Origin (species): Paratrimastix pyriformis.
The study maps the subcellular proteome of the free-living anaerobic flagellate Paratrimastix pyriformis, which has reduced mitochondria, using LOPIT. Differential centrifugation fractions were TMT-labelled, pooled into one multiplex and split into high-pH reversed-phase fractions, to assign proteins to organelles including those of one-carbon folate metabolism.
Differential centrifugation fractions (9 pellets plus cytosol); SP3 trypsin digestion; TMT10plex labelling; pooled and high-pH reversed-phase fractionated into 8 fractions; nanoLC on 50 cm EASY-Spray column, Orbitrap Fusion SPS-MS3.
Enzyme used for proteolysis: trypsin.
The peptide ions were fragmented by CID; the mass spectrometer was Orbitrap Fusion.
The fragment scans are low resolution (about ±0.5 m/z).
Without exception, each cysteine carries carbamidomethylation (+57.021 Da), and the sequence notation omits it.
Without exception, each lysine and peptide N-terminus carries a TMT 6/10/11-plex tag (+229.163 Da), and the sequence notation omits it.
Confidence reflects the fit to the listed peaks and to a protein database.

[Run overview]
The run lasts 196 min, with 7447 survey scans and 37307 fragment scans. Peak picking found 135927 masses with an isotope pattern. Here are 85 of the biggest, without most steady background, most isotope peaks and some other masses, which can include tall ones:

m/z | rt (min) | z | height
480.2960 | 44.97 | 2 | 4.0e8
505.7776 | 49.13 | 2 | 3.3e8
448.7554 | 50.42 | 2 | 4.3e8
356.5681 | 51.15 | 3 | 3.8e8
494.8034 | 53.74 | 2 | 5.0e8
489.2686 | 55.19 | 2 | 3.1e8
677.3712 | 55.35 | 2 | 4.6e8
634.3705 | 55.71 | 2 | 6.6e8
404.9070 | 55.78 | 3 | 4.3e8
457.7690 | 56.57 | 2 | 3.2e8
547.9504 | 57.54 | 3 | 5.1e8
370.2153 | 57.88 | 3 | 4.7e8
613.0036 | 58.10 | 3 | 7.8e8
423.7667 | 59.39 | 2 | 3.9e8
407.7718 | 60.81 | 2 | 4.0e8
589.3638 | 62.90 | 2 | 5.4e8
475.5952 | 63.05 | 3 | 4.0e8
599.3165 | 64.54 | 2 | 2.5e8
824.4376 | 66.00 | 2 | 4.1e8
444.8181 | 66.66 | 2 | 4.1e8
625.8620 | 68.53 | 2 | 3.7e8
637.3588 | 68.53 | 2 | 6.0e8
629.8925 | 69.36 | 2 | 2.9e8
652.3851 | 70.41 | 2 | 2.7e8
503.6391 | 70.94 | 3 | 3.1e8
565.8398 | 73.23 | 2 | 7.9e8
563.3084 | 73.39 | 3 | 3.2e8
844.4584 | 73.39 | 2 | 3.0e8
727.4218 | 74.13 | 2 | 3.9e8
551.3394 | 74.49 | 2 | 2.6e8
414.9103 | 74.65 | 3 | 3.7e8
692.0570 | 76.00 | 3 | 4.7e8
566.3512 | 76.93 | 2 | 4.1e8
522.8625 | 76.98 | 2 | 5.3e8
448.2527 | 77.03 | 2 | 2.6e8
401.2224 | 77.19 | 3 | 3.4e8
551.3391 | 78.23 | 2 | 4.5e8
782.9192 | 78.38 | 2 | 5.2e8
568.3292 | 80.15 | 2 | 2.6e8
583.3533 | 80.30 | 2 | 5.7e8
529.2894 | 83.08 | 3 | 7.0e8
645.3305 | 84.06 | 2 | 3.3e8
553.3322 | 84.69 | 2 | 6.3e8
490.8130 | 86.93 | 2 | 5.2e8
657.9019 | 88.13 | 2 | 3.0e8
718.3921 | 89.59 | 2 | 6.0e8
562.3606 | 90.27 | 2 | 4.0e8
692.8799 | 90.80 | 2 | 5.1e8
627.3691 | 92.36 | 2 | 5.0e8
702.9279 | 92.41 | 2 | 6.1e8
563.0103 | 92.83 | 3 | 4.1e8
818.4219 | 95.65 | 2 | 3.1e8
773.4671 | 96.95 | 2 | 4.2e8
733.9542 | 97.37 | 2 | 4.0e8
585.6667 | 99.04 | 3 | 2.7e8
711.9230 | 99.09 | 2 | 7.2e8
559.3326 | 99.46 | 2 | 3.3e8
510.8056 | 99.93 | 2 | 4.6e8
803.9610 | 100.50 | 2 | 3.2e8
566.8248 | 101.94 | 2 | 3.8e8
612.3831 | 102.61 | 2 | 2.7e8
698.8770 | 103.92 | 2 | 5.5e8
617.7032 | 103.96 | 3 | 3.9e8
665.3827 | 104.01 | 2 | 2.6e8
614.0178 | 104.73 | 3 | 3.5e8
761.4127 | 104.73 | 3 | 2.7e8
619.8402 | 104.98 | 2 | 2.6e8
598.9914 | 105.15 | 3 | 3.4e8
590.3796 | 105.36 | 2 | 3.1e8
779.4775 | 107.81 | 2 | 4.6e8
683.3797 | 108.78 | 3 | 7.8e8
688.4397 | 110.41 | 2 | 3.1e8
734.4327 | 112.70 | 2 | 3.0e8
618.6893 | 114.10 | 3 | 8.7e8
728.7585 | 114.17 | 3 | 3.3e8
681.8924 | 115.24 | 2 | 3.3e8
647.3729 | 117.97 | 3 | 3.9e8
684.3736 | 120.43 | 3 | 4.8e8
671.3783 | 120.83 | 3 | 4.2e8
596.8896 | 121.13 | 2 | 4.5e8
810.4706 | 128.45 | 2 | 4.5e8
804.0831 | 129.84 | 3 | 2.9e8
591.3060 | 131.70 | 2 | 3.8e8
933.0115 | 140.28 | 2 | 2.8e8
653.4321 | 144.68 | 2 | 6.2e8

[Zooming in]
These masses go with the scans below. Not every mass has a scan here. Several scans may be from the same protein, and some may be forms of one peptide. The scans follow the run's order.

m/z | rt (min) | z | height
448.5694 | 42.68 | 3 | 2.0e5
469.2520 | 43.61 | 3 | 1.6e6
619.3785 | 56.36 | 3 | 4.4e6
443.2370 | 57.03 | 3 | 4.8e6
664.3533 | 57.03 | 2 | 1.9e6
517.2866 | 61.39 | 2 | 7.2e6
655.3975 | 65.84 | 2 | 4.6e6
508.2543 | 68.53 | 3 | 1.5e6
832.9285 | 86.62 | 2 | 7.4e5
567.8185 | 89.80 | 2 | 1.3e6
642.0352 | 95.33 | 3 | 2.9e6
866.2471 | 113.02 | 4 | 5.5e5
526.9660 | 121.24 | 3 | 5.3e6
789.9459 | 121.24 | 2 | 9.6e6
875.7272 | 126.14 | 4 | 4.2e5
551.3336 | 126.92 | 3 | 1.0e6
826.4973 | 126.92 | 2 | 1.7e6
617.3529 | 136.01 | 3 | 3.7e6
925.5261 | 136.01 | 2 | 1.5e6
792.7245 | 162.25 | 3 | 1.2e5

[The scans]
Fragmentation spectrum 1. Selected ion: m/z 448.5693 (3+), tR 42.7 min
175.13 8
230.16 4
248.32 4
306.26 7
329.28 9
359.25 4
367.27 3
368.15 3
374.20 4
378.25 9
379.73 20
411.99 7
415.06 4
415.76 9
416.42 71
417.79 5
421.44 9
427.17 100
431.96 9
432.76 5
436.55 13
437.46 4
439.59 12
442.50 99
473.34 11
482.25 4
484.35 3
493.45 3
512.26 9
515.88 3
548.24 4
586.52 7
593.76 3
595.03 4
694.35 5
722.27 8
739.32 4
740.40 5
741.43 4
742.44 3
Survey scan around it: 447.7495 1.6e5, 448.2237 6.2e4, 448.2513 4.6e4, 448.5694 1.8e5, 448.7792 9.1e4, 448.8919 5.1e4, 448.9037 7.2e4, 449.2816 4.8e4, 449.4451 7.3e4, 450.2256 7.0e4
Interpreted peaks:
175.13 y1+ +R
359.25 y3+ +AI
473.34 y4+ +N
586.52 y5+ +I
431.96 y7++ +EM[Oxidation]
482.25 b2+ +HD
306.26 b3++ +E
379.73 b4++ +M[Oxidation]
436.55 b5++ +I
493.45 b6++ +N
427.17 b5-H2O++
442.50 p-H2O+++
Best match: HDEM[Oxidation]INAIR - 99%
Protein: RRM domain-containing protein (PAPYR_5114, A0ABQ8UIK3)

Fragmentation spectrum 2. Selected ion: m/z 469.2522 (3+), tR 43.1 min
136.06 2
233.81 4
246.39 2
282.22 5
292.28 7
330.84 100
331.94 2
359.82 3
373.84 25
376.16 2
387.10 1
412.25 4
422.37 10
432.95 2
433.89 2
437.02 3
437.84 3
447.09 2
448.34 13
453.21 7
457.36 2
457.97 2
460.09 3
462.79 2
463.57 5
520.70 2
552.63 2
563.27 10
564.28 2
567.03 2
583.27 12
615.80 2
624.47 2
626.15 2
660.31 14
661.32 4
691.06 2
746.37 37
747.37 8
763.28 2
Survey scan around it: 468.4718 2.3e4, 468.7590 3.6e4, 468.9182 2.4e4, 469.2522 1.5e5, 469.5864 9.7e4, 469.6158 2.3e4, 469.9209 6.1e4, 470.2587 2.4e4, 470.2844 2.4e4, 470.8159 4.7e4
Interpreted peaks:
563.27 y5+
282.22 y5++
660.31 y6+ +P
330.84 y6++
412.25 y7++ +Y
583.27 b3+ +TDH
292.28 b3++
746.37 b4+ +Y
373.84 b4++
422.37 b5++ +P
448.34 y4-H2O+
136.06 Y immonium
564.28 y5+ isotope
661.32 y6+ isotope
747.37 b4+ isotope
Best match: TDHYPPPPPR - 95%
Protein: RRM domain-containing protein (PAPYR_5114, A0ABQ8UIK3)

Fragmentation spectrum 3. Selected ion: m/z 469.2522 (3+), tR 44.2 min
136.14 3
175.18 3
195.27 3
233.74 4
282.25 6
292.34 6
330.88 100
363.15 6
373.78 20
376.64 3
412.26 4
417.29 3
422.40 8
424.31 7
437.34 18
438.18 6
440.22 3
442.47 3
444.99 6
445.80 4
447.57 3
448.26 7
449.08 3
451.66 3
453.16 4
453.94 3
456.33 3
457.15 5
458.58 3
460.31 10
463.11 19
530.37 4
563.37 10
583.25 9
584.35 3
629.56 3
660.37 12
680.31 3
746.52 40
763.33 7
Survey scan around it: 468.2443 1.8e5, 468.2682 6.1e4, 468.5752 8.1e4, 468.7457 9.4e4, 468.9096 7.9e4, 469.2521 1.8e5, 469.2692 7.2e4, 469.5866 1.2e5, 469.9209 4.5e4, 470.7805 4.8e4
Same precursor as scan 2. Recurring here: that scan's b4+, b4++, b5++, y5+, y5++, y6+, y6++ and y7++.
Interpreted peaks:
175.18 y1+ +R
563.37 y5+
282.25 y5++
660.37 y6+ +P
330.88 y6++
412.26 y7++ +Y
583.25 b3+ +TDH
746.52 b4+ +Y
373.78 b4++
422.40 b5++ +P
448.26 y4-H2O+
136.14 Y immonium
449.08 y4-H2O+ isotope
584.35 b3+ isotope
Best match: TDHYPPPPPR - 99%
Protein: RRM domain-containing protein (PAPYR_5114, A0ABQ8UIK3)

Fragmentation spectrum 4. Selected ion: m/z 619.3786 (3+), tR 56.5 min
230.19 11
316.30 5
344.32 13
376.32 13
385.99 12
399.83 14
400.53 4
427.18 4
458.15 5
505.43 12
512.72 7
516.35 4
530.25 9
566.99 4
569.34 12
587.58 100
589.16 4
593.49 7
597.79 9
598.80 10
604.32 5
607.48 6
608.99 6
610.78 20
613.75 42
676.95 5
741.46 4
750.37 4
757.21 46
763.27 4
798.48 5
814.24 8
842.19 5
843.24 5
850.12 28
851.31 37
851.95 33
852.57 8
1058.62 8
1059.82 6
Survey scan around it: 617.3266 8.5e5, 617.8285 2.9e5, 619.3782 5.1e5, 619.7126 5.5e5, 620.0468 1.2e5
Interpreted peaks:
376.32 y1+ +K
505.43 y2+ +E
1058.62 y7+
530.25 y7++
757.21 y9++ +PK
344.32 b1+ +N
798.48 b3+ +PK
399.83 b3++
512.72 b5++ +PQ
569.34 b6++ +N
610.78 b7-H2O++
316.30 a1+
613.75 p-H2O+++
1059.82 y7+ isotope
Best match: NPKPQNTIEK - 98%
Protein: RRM domain-containing protein (PAPYR_5114, A0ABQ8UIK3)

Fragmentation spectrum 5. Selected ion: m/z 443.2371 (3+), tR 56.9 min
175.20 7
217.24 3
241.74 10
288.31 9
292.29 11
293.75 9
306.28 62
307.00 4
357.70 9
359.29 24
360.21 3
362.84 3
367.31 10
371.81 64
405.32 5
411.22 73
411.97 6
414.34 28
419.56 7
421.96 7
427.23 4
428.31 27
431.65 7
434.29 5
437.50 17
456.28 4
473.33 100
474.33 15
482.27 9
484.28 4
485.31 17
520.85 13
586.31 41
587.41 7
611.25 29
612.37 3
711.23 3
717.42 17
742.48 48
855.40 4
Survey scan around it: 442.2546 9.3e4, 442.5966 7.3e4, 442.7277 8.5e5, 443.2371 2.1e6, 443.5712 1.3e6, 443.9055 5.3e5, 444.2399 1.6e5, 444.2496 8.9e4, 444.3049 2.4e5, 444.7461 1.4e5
Relative to scan 1, this peptide measures about 16.00 Da lighter. The peaks in common include scan 1's b2+, b3++, y1+, y3+, y4+ and y5+. Moved by the same mass, divided by the ion's charge: that scan's b4++ to 371.81, b5++ to 428.31, b6++ to 485.31.
Interpreted peaks:
175.20 y1+ +R
288.31 y2+ +I
359.29 y3+ +A
473.33 y4+ +N
586.31 y5+ +I
293.75 y5++
717.42 y6+ +M
367.31 b1+ +H
482.27 b2+ +D
241.74 b2++
611.25 b3+ +E
306.28 b3++
742.48 b4+ +M
371.81 b4++
855.40 b5+ +I
428.31 b5++
485.31 b6++ +N
520.85 b7++ +A
456.28 y4-NH3+
362.84 b4-H2O++
437.50 p-H2O+++
360.21 y3+ isotope
474.33 y4+ isotope
587.41 y5+ isotope
612.37 b3+ isotope
Best match: HDEMINAIR - 99%
Protein: RRM domain-containing protein (PAPYR_5114, A0ABQ8UIK3)

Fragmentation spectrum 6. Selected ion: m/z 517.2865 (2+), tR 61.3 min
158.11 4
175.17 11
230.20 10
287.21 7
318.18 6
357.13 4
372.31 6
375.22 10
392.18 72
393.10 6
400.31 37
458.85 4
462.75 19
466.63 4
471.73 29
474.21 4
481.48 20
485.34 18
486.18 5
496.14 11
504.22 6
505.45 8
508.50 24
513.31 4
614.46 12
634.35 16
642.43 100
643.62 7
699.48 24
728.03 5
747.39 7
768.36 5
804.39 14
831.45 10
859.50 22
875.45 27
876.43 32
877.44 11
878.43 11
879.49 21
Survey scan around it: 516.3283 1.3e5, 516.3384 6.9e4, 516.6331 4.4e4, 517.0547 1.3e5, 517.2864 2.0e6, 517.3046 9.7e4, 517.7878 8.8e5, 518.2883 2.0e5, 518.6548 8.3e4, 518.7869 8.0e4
Interpreted peaks:
175.17 y1+ +R
392.18 y3+ +GC
634.35 y5+ +LE
747.39 y6+ +L
287.21 b1+ +G
400.31 b2+ +L
513.31 b3+ +L
642.43 b4+ +E
699.48 b5+ +G
859.50 b6+ +C
158.11 y1-NH3+
318.18 y2-NH3+
375.22 y3-NH3+
504.22 y4-NH3+
372.31 a2+
485.34 a3+
614.46 a4+
831.45 a6+
508.50 p-H2O++
393.10 y3+ isotope
643.62 b4+ isotope
Best match: GLLEGCR - 90%
Protein: Right handed beta helix domain-containing protein (PAPYR_5098, A0ABQ8UM34)

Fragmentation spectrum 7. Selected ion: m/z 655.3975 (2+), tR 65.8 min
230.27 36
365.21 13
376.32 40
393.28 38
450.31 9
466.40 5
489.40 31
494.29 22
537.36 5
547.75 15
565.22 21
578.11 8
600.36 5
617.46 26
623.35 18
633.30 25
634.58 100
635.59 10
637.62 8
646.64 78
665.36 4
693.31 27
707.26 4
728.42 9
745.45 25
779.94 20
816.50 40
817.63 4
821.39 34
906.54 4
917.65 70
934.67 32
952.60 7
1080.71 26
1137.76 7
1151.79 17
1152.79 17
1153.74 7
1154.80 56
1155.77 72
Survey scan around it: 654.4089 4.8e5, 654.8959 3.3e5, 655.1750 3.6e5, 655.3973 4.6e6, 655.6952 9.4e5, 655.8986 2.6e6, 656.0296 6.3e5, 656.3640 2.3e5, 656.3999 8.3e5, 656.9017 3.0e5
Interpreted peaks:
376.32 y1+ +K
489.40 y2+ +L
617.46 y3+ +Q
745.45 y4+ +Q
816.50 y5+ +A
917.65 y6+ +T
393.28 b1+ +Y
494.29 b2+ +T
565.22 b3+ +A
693.31 b4+ +Q
821.39 b5+ +Q
934.67 b6+ +L
600.36 y3-NH3+
728.42 y4-NH3+
450.31 y6-H2O++
365.21 a1+
466.40 a2+
537.36 a3+
665.36 a4+
906.54 a6+
646.64 p-H2O++
817.63 y5+ isotope
Best match: YTAQQLK - 99%
Protein: Sde2 N-terminal ubiquitin domain-containing protein (PAPYR_97, A0ABQ8UZV0)

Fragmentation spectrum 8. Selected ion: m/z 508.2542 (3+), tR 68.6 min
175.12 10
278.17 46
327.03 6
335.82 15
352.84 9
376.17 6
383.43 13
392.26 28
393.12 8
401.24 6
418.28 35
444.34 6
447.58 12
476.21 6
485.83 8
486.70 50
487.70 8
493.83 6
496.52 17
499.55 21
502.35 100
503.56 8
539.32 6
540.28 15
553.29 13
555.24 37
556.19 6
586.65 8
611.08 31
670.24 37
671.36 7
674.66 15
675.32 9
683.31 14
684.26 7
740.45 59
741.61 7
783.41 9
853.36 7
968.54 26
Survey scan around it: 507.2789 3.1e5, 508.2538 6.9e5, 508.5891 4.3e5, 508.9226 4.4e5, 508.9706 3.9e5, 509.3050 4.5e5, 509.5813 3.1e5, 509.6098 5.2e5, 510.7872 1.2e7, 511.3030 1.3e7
Interpreted peaks:
175.12 y1+ +R
418.28 y3+ +NE
555.24 y4+ +H
278.17 y4++
670.24 y5+ +D
335.82 y5++
783.41 y6+ +L
392.26 y6++
540.28 b2+ +YF
740.45 b4+ +AE
853.36 b5+ +L
968.54 b6+ +D
553.29 b7++ +H
674.66 b9++ +NE
401.24 y3-NH3+
383.43 y6-H2O++
502.35 p-H2O+++
556.19 y4+ isotope
671.36 y5+ isotope
741.61 b4+ isotope
Best match: YFAELDHNER - 99%
Protein: Hexosyltransferase (PAPYR_10040, A0ABQ8U6T3)

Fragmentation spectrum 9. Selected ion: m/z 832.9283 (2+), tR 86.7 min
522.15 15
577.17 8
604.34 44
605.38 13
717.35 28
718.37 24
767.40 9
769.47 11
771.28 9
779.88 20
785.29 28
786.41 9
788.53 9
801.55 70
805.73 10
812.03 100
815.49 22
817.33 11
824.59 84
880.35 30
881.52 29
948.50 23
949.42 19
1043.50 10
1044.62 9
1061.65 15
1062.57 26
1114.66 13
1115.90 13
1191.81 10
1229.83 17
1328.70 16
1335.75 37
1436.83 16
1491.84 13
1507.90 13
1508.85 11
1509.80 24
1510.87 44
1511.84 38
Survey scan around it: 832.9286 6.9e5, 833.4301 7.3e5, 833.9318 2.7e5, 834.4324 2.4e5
Interpreted peaks:
785.29 y6+
948.50 y7+ +Y
1061.65 y8+ +I
604.34 b4+
717.35 b5+ +I
880.35 b6+ +Y
1043.50 b7+ +Y
1114.66 b8+ +A
605.38 b4+ isotope
786.41 y6+ isotope
Best match: TGSEIYYANVYR - 90%
Protein: RRM domain-containing protein (PAPYR_5114, A0ABQ8UIK3)

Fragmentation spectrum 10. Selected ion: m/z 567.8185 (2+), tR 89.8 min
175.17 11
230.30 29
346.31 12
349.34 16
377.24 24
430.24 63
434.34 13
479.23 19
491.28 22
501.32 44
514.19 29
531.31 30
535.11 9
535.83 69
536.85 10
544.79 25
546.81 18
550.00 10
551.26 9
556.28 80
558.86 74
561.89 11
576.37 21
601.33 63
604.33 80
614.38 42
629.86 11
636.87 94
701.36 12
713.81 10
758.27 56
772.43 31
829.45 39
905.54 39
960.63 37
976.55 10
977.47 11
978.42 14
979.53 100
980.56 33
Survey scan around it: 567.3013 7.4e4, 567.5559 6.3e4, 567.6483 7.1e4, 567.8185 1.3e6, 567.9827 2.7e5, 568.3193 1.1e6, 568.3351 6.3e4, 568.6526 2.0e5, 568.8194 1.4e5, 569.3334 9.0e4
Interpreted peaks:
175.17 y1+ +R
531.31 y5+
758.27 y8+ +GGL
377.24 b1+ +F
491.28 b3+ +GG
604.33 b4+ +L
772.43 b6+ +PA
829.45 b7+ +G
960.63 b8+ +M
514.19 y5-NH3+
349.34 a1+
576.37 a4+
434.34 b2+ or y4+
701.36 y7+ or b5+
558.86 p-H2O++
Best match: FGGLPAGMR - 99%
Protein: B30.2/SPRY domain-containing protein (PAPYR_9526, A0ABQ8U853)

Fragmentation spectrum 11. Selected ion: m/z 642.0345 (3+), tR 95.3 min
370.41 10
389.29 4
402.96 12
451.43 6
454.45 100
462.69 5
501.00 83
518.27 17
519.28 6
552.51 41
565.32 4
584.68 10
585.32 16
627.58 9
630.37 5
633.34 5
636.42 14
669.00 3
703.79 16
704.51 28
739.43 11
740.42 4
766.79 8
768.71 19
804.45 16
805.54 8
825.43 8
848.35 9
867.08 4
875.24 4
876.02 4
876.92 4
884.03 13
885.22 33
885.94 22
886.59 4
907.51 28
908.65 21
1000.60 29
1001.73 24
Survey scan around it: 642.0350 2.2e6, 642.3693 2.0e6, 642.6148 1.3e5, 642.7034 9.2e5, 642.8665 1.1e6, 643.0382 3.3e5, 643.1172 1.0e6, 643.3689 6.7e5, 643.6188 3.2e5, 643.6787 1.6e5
Interpreted peaks:
389.29 y3+ +LTR
518.27 y4+ +E
633.34 y5+ +D
552.51 y7++ +LK
766.79 y11++
565.32 b3+ +YTA
703.79 b8++
768.71 b9++ +E
804.45 b5-NH3+
636.42 p-H2O+++
519.28 y4+ isotope
805.54 b5-NH3+ isotope
Best match: YTAQQLKDELTR - 99%
Protein: Sde2 N-terminal ubiquitin domain-containing protein (PAPYR_97, A0ABQ8UZV0)

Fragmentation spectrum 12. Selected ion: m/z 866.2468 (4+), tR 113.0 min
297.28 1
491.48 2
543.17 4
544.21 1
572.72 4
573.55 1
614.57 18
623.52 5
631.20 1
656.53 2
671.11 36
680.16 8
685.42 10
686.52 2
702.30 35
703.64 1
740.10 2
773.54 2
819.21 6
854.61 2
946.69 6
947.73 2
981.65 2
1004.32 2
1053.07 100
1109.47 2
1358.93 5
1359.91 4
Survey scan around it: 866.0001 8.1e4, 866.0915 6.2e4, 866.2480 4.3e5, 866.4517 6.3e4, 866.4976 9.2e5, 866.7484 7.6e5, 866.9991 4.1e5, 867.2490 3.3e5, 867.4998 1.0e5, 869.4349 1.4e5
Interpreted peaks:
819.21 y12++
946.69 y15++ +PSA
702.30 y17+++ +PD
685.42 b5+
981.65 b8+ +PAQ
623.52 b10++ +YT
1358.93 b11+ +L
680.16 b11++
614.57 b10-H2O++
1053.07 y17++ or b19-H2O++
686.52 b5+ isotope
1359.91 b11+ isotope
Best match: TGAILPAQYTLPDPSAPAEQPKPAAAAK - 90%
Protein: tRNA (guanine-N(7)-)-methyltransferase (PAPYR_2812, A0ABQ8UP76)

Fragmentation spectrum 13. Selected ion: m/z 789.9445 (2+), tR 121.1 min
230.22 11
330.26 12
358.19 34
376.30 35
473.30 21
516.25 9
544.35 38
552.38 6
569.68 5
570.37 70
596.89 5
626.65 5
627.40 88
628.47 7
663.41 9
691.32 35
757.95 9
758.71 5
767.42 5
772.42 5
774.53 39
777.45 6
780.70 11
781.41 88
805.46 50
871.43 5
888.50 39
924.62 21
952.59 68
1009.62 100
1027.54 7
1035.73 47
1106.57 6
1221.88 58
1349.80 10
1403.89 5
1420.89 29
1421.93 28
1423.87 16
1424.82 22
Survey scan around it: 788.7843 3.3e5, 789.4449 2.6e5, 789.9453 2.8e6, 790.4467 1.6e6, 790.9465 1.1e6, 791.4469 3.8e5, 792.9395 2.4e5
Interpreted peaks:
376.30 y1+ +K
473.30 y2+ +P
570.37 y3+ +P
627.40 y4+ +G
774.53 y5+ +F
888.50 y6+ +N
1035.73 y7+ +F
1221.88 y8+ +W
358.19 b1+ +Q
544.35 b2+ +W
691.32 b3+ +F
805.46 b4+ +N
952.59 b5+ +F
1009.62 b6+ +G
1106.57 b7+ +P
552.38 y3-H2O+
871.43 y6-NH3+
330.26 a1+
516.25 a2+
663.41 a3+
777.45 a4+
924.62 a5+
781.41 p-H2O++
628.47 y4+ isotope
Best match: QWFNFGPPK - 99%
Protein: Hexosyltransferase (PAPYR_10040, A0ABQ8U6T3)

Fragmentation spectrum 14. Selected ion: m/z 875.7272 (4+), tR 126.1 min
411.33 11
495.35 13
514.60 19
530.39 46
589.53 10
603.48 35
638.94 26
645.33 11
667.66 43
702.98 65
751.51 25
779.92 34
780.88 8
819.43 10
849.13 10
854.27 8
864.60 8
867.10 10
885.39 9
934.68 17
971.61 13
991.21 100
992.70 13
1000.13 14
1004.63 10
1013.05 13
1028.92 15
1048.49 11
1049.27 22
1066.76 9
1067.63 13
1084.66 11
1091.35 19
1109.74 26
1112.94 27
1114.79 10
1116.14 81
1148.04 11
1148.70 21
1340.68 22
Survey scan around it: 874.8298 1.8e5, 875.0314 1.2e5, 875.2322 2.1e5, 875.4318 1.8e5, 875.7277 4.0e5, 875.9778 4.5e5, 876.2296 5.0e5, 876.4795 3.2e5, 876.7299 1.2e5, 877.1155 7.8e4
Interpreted peaks:
530.39 y4+
645.33 y5+ +D
702.98 y11++
1000.13 y17++
1112.94 y20++ +GPA
1148.04 y21++ +A
1340.68 y25++
1013.05 y26+++ +K
411.33 b3++ +AYK
495.35 b5++ +PA
603.48 b7++ +SE
638.94 b8++ +A
667.66 b9++ +G
751.51 b11++ +PA
779.92 b12++ +G
885.39 b14++ +PI
934.68 b15++ +V
1028.92 b25+++
971.61 y16++ or b5-H2O+
991.21 b16++ or b24+++
Best match: AYKPASEAGPAGPIVLDTFERPEDLLER - 99%
Protein: Sde2 N-terminal ubiquitin domain-containing protein (PAPYR_97, A0ABQ8UZV0)

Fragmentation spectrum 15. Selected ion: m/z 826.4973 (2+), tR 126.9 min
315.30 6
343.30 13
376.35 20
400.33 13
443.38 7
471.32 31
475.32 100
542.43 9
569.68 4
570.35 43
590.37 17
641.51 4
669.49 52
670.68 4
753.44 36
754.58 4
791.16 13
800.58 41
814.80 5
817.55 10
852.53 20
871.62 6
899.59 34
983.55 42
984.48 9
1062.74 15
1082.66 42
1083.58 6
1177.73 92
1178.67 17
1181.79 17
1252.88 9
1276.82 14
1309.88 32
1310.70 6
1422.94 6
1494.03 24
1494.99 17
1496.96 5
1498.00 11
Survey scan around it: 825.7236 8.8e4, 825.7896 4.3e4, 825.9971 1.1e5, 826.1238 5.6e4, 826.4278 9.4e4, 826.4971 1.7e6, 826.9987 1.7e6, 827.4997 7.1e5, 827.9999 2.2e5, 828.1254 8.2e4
Interpreted peaks:
376.35 y1+ +K
475.32 y2+ +V
590.37 y3+ +D
753.44 y4+ +Y
852.53 y5+ +V
983.55 y6+ +M
1082.66 y7+ +V
1181.79 y8+ +V
1252.88 y9+ +A
1309.88 y10+ +G
343.30 b1+ +I
400.33 b2+ +G
471.32 b3+ +A
570.35 b4+ +V
669.49 b5+ +V
800.58 b6+ +M
899.59 b7+ +V
1062.74 b8+ +Y
1177.73 b9+ +D
1276.82 b10+ +V
315.30 a1+
443.38 a3+
542.43 a4+
641.51 a5+
871.62 a7+
817.55 p-H2O++
670.68 b5+ isotope
754.58 y4+ isotope
984.48 y6+ isotope
1083.58 y7+ isotope
1178.67 b9+ isotope
1310.70 y10+ isotope
Best match: IGAVVMVYDVK - 99%
Protein: Right handed beta helix domain-containing protein (PAPYR_5098, A0ABQ8UM34)

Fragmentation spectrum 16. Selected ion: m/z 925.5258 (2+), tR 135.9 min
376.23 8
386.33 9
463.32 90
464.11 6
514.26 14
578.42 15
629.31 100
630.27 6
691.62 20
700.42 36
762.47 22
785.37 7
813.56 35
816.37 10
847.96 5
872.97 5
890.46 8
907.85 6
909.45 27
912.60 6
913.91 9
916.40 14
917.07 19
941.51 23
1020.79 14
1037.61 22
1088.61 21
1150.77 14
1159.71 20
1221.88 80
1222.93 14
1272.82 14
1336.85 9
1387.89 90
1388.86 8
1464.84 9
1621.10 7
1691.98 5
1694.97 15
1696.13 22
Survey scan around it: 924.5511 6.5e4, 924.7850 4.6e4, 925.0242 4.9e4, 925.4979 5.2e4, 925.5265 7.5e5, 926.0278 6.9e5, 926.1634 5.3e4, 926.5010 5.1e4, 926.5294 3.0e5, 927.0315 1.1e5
Interpreted peaks:
376.23 y1+ +K
463.32 y2+ +S
578.42 y3+ +D
691.62 y4+ +L
762.47 y5+ +A
909.45 y6+ +F
1037.61 y7+ +Q
1150.77 y8+ +I
1221.88 y9+ +A
1336.85 y10+ +D
1464.84 y11+ +Q
386.33 b2+ +GV
514.26 b3+ +Q
629.31 b4+ +D
700.42 b5+ +A
813.56 b6+ +I
941.51 b7+ +Q
1088.61 b8+ +F
1159.71 b9+ +A
1272.82 b10+ +L
1387.89 b11+ +D
785.37 a6+
916.40 p-H2O++
630.27 b4+ isotope
1222.93 y9+ isotope
1388.86 b11+ isotope
Best match: GVQDAIQFALDSK - 99%
Protein: Sde2 N-terminal ubiquitin domain-containing protein (PAPYR_97, A0ABQ8UZV0)

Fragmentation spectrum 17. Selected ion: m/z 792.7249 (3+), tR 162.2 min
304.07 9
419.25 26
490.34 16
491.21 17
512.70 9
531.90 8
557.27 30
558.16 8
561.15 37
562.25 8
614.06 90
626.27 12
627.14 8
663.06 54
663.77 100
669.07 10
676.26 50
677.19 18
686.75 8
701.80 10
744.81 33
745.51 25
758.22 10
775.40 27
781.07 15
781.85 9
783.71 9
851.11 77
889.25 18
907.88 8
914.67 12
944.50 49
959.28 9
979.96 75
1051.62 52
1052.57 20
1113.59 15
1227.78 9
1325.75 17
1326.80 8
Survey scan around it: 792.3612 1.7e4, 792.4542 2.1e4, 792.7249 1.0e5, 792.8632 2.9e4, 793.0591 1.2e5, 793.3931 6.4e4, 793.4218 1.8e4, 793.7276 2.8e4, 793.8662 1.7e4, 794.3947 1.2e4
Interpreted peaks:
419.25 y3+ +DER
490.34 y4+ +A
561.15 y5+ +A
676.26 y6+ +D
1051.62 y9+ +YVI
1113.59 b8+
614.06 b9++ +L
1325.75 b10+ +V
663.77 b10++
744.81 b11++ +Y
851.11 b13++ +VI
979.96 b16++ +DAA
491.21 b2-NH3+
562.25 y5+ isotope
677.19 y6+ isotope
1052.57 y9+ isotope
1326.80 b10+ isotope
Best match: N[Deamidated]YFGNTDALVYVIDAADER - 65%; NYFGN[Deamidated]TDALVYVIDAADER - 20%
The fragments leave the site open.
Protein: ADP-ribosylation factor 1 (PAPYR_255, A0ABQ8UV91)

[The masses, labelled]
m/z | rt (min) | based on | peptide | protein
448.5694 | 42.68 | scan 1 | HDEM[Oxidation]INAIR | RRM domain-containing protein (A0ABQ8UIK3)
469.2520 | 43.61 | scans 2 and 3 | TDHYPPPPPR | RRM domain-containing protein (A0ABQ8UIK3)
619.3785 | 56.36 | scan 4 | NPKPQNTIEK | RRM domain-containing protein (A0ABQ8UIK3)
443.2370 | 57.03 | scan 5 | HDEMINAIR | RRM domain-containing protein (A0ABQ8UIK3)
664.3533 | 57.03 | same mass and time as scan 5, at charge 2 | HDEMINAIR | RRM domain-containing protein (A0ABQ8UIK3)
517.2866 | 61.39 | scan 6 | GLLEGCR | Right handed beta helix domain-containing protein (A0ABQ8UM34)
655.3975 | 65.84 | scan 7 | YTAQQLK | Sde2 N-terminal ubiquitin domain-containing protein (A0ABQ8UZV0)
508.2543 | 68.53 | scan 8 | YFAELDHNER | Hexosyltransferase (A0ABQ8U6T3)
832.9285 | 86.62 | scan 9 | TGSEIYYANVYR | RRM domain-containing protein (A0ABQ8UIK3)
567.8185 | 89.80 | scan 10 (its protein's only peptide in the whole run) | FGGLPAGMR | B30.2/SPRY domain-containing protein (A0ABQ8U853) (rests on one peptide)
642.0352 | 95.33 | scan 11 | YTAQQLKDELTR | Sde2 N-terminal ubiquitin domain-containing protein (A0ABQ8UZV0)
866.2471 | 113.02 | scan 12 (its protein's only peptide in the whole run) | TGAILPAQYTLPDPSAPAEQPKPAAAAK | tRNA (guanine-N(7)-)-methyltransferase (A0ABQ8UP76) (rests on one peptide)
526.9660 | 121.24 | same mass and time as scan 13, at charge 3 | QWFNFGPPK | Hexosyltransferase (A0ABQ8U6T3)
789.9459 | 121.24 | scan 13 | QWFNFGPPK | Hexosyltransferase (A0ABQ8U6T3)
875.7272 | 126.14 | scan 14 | AYKPASEAGPAGPIVLDTFERPEDLLER | Sde2 N-terminal ubiquitin domain-containing protein (A0ABQ8UZV0)
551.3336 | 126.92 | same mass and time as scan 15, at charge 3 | IGAVVMVYDVK | Right handed beta helix domain-containing protein (A0ABQ8UM34)
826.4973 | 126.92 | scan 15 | IGAVVMVYDVK | Right handed beta helix domain-containing protein (A0ABQ8UM34)
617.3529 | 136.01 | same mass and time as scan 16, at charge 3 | GVQDAIQFALDSK | Sde2 N-terminal ubiquitin domain-containing protein (A0ABQ8UZV0)
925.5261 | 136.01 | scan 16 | GVQDAIQFALDSK | Sde2 N-terminal ubiquitin domain-containing protein (A0ABQ8UZV0)
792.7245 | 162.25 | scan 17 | N[Deamidated]YFGNTDALVYVIDAADER (site uncertain) | ADP-ribosylation factor 1 (A0ABQ8UV91)

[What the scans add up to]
- Scans 1, 2, 3, 4, 5 and 9: 4 peptides of RRM domain-containing protein (PAPYR_5114, A0ABQ8UIK3). These scans cover residues 10-19, 312-323, 338-346 and 507-516 of its 744 residues.
- Scans 6 and 15: 2 peptides of Right handed beta helix domain-containing protein (PAPYR_5098, A0ABQ8UM34). These scans cover residues 784-790 and 883-893 of its 1047 residues.
- Scans 7, 11, 14 and 16: 4 peptides of Sde2 N-terminal ubiquitin domain-containing protein (PAPYR_97, A0ABQ8UZV0). These scans cover residues 168-180 and 346-385 of its 444 residues.
- Scans 8 and 13: 2 peptides of Hexosyltransferase (PAPYR_10040, A0ABQ8U6T3). These scans cover residues 278-286 and 319-328 of its 344 residues.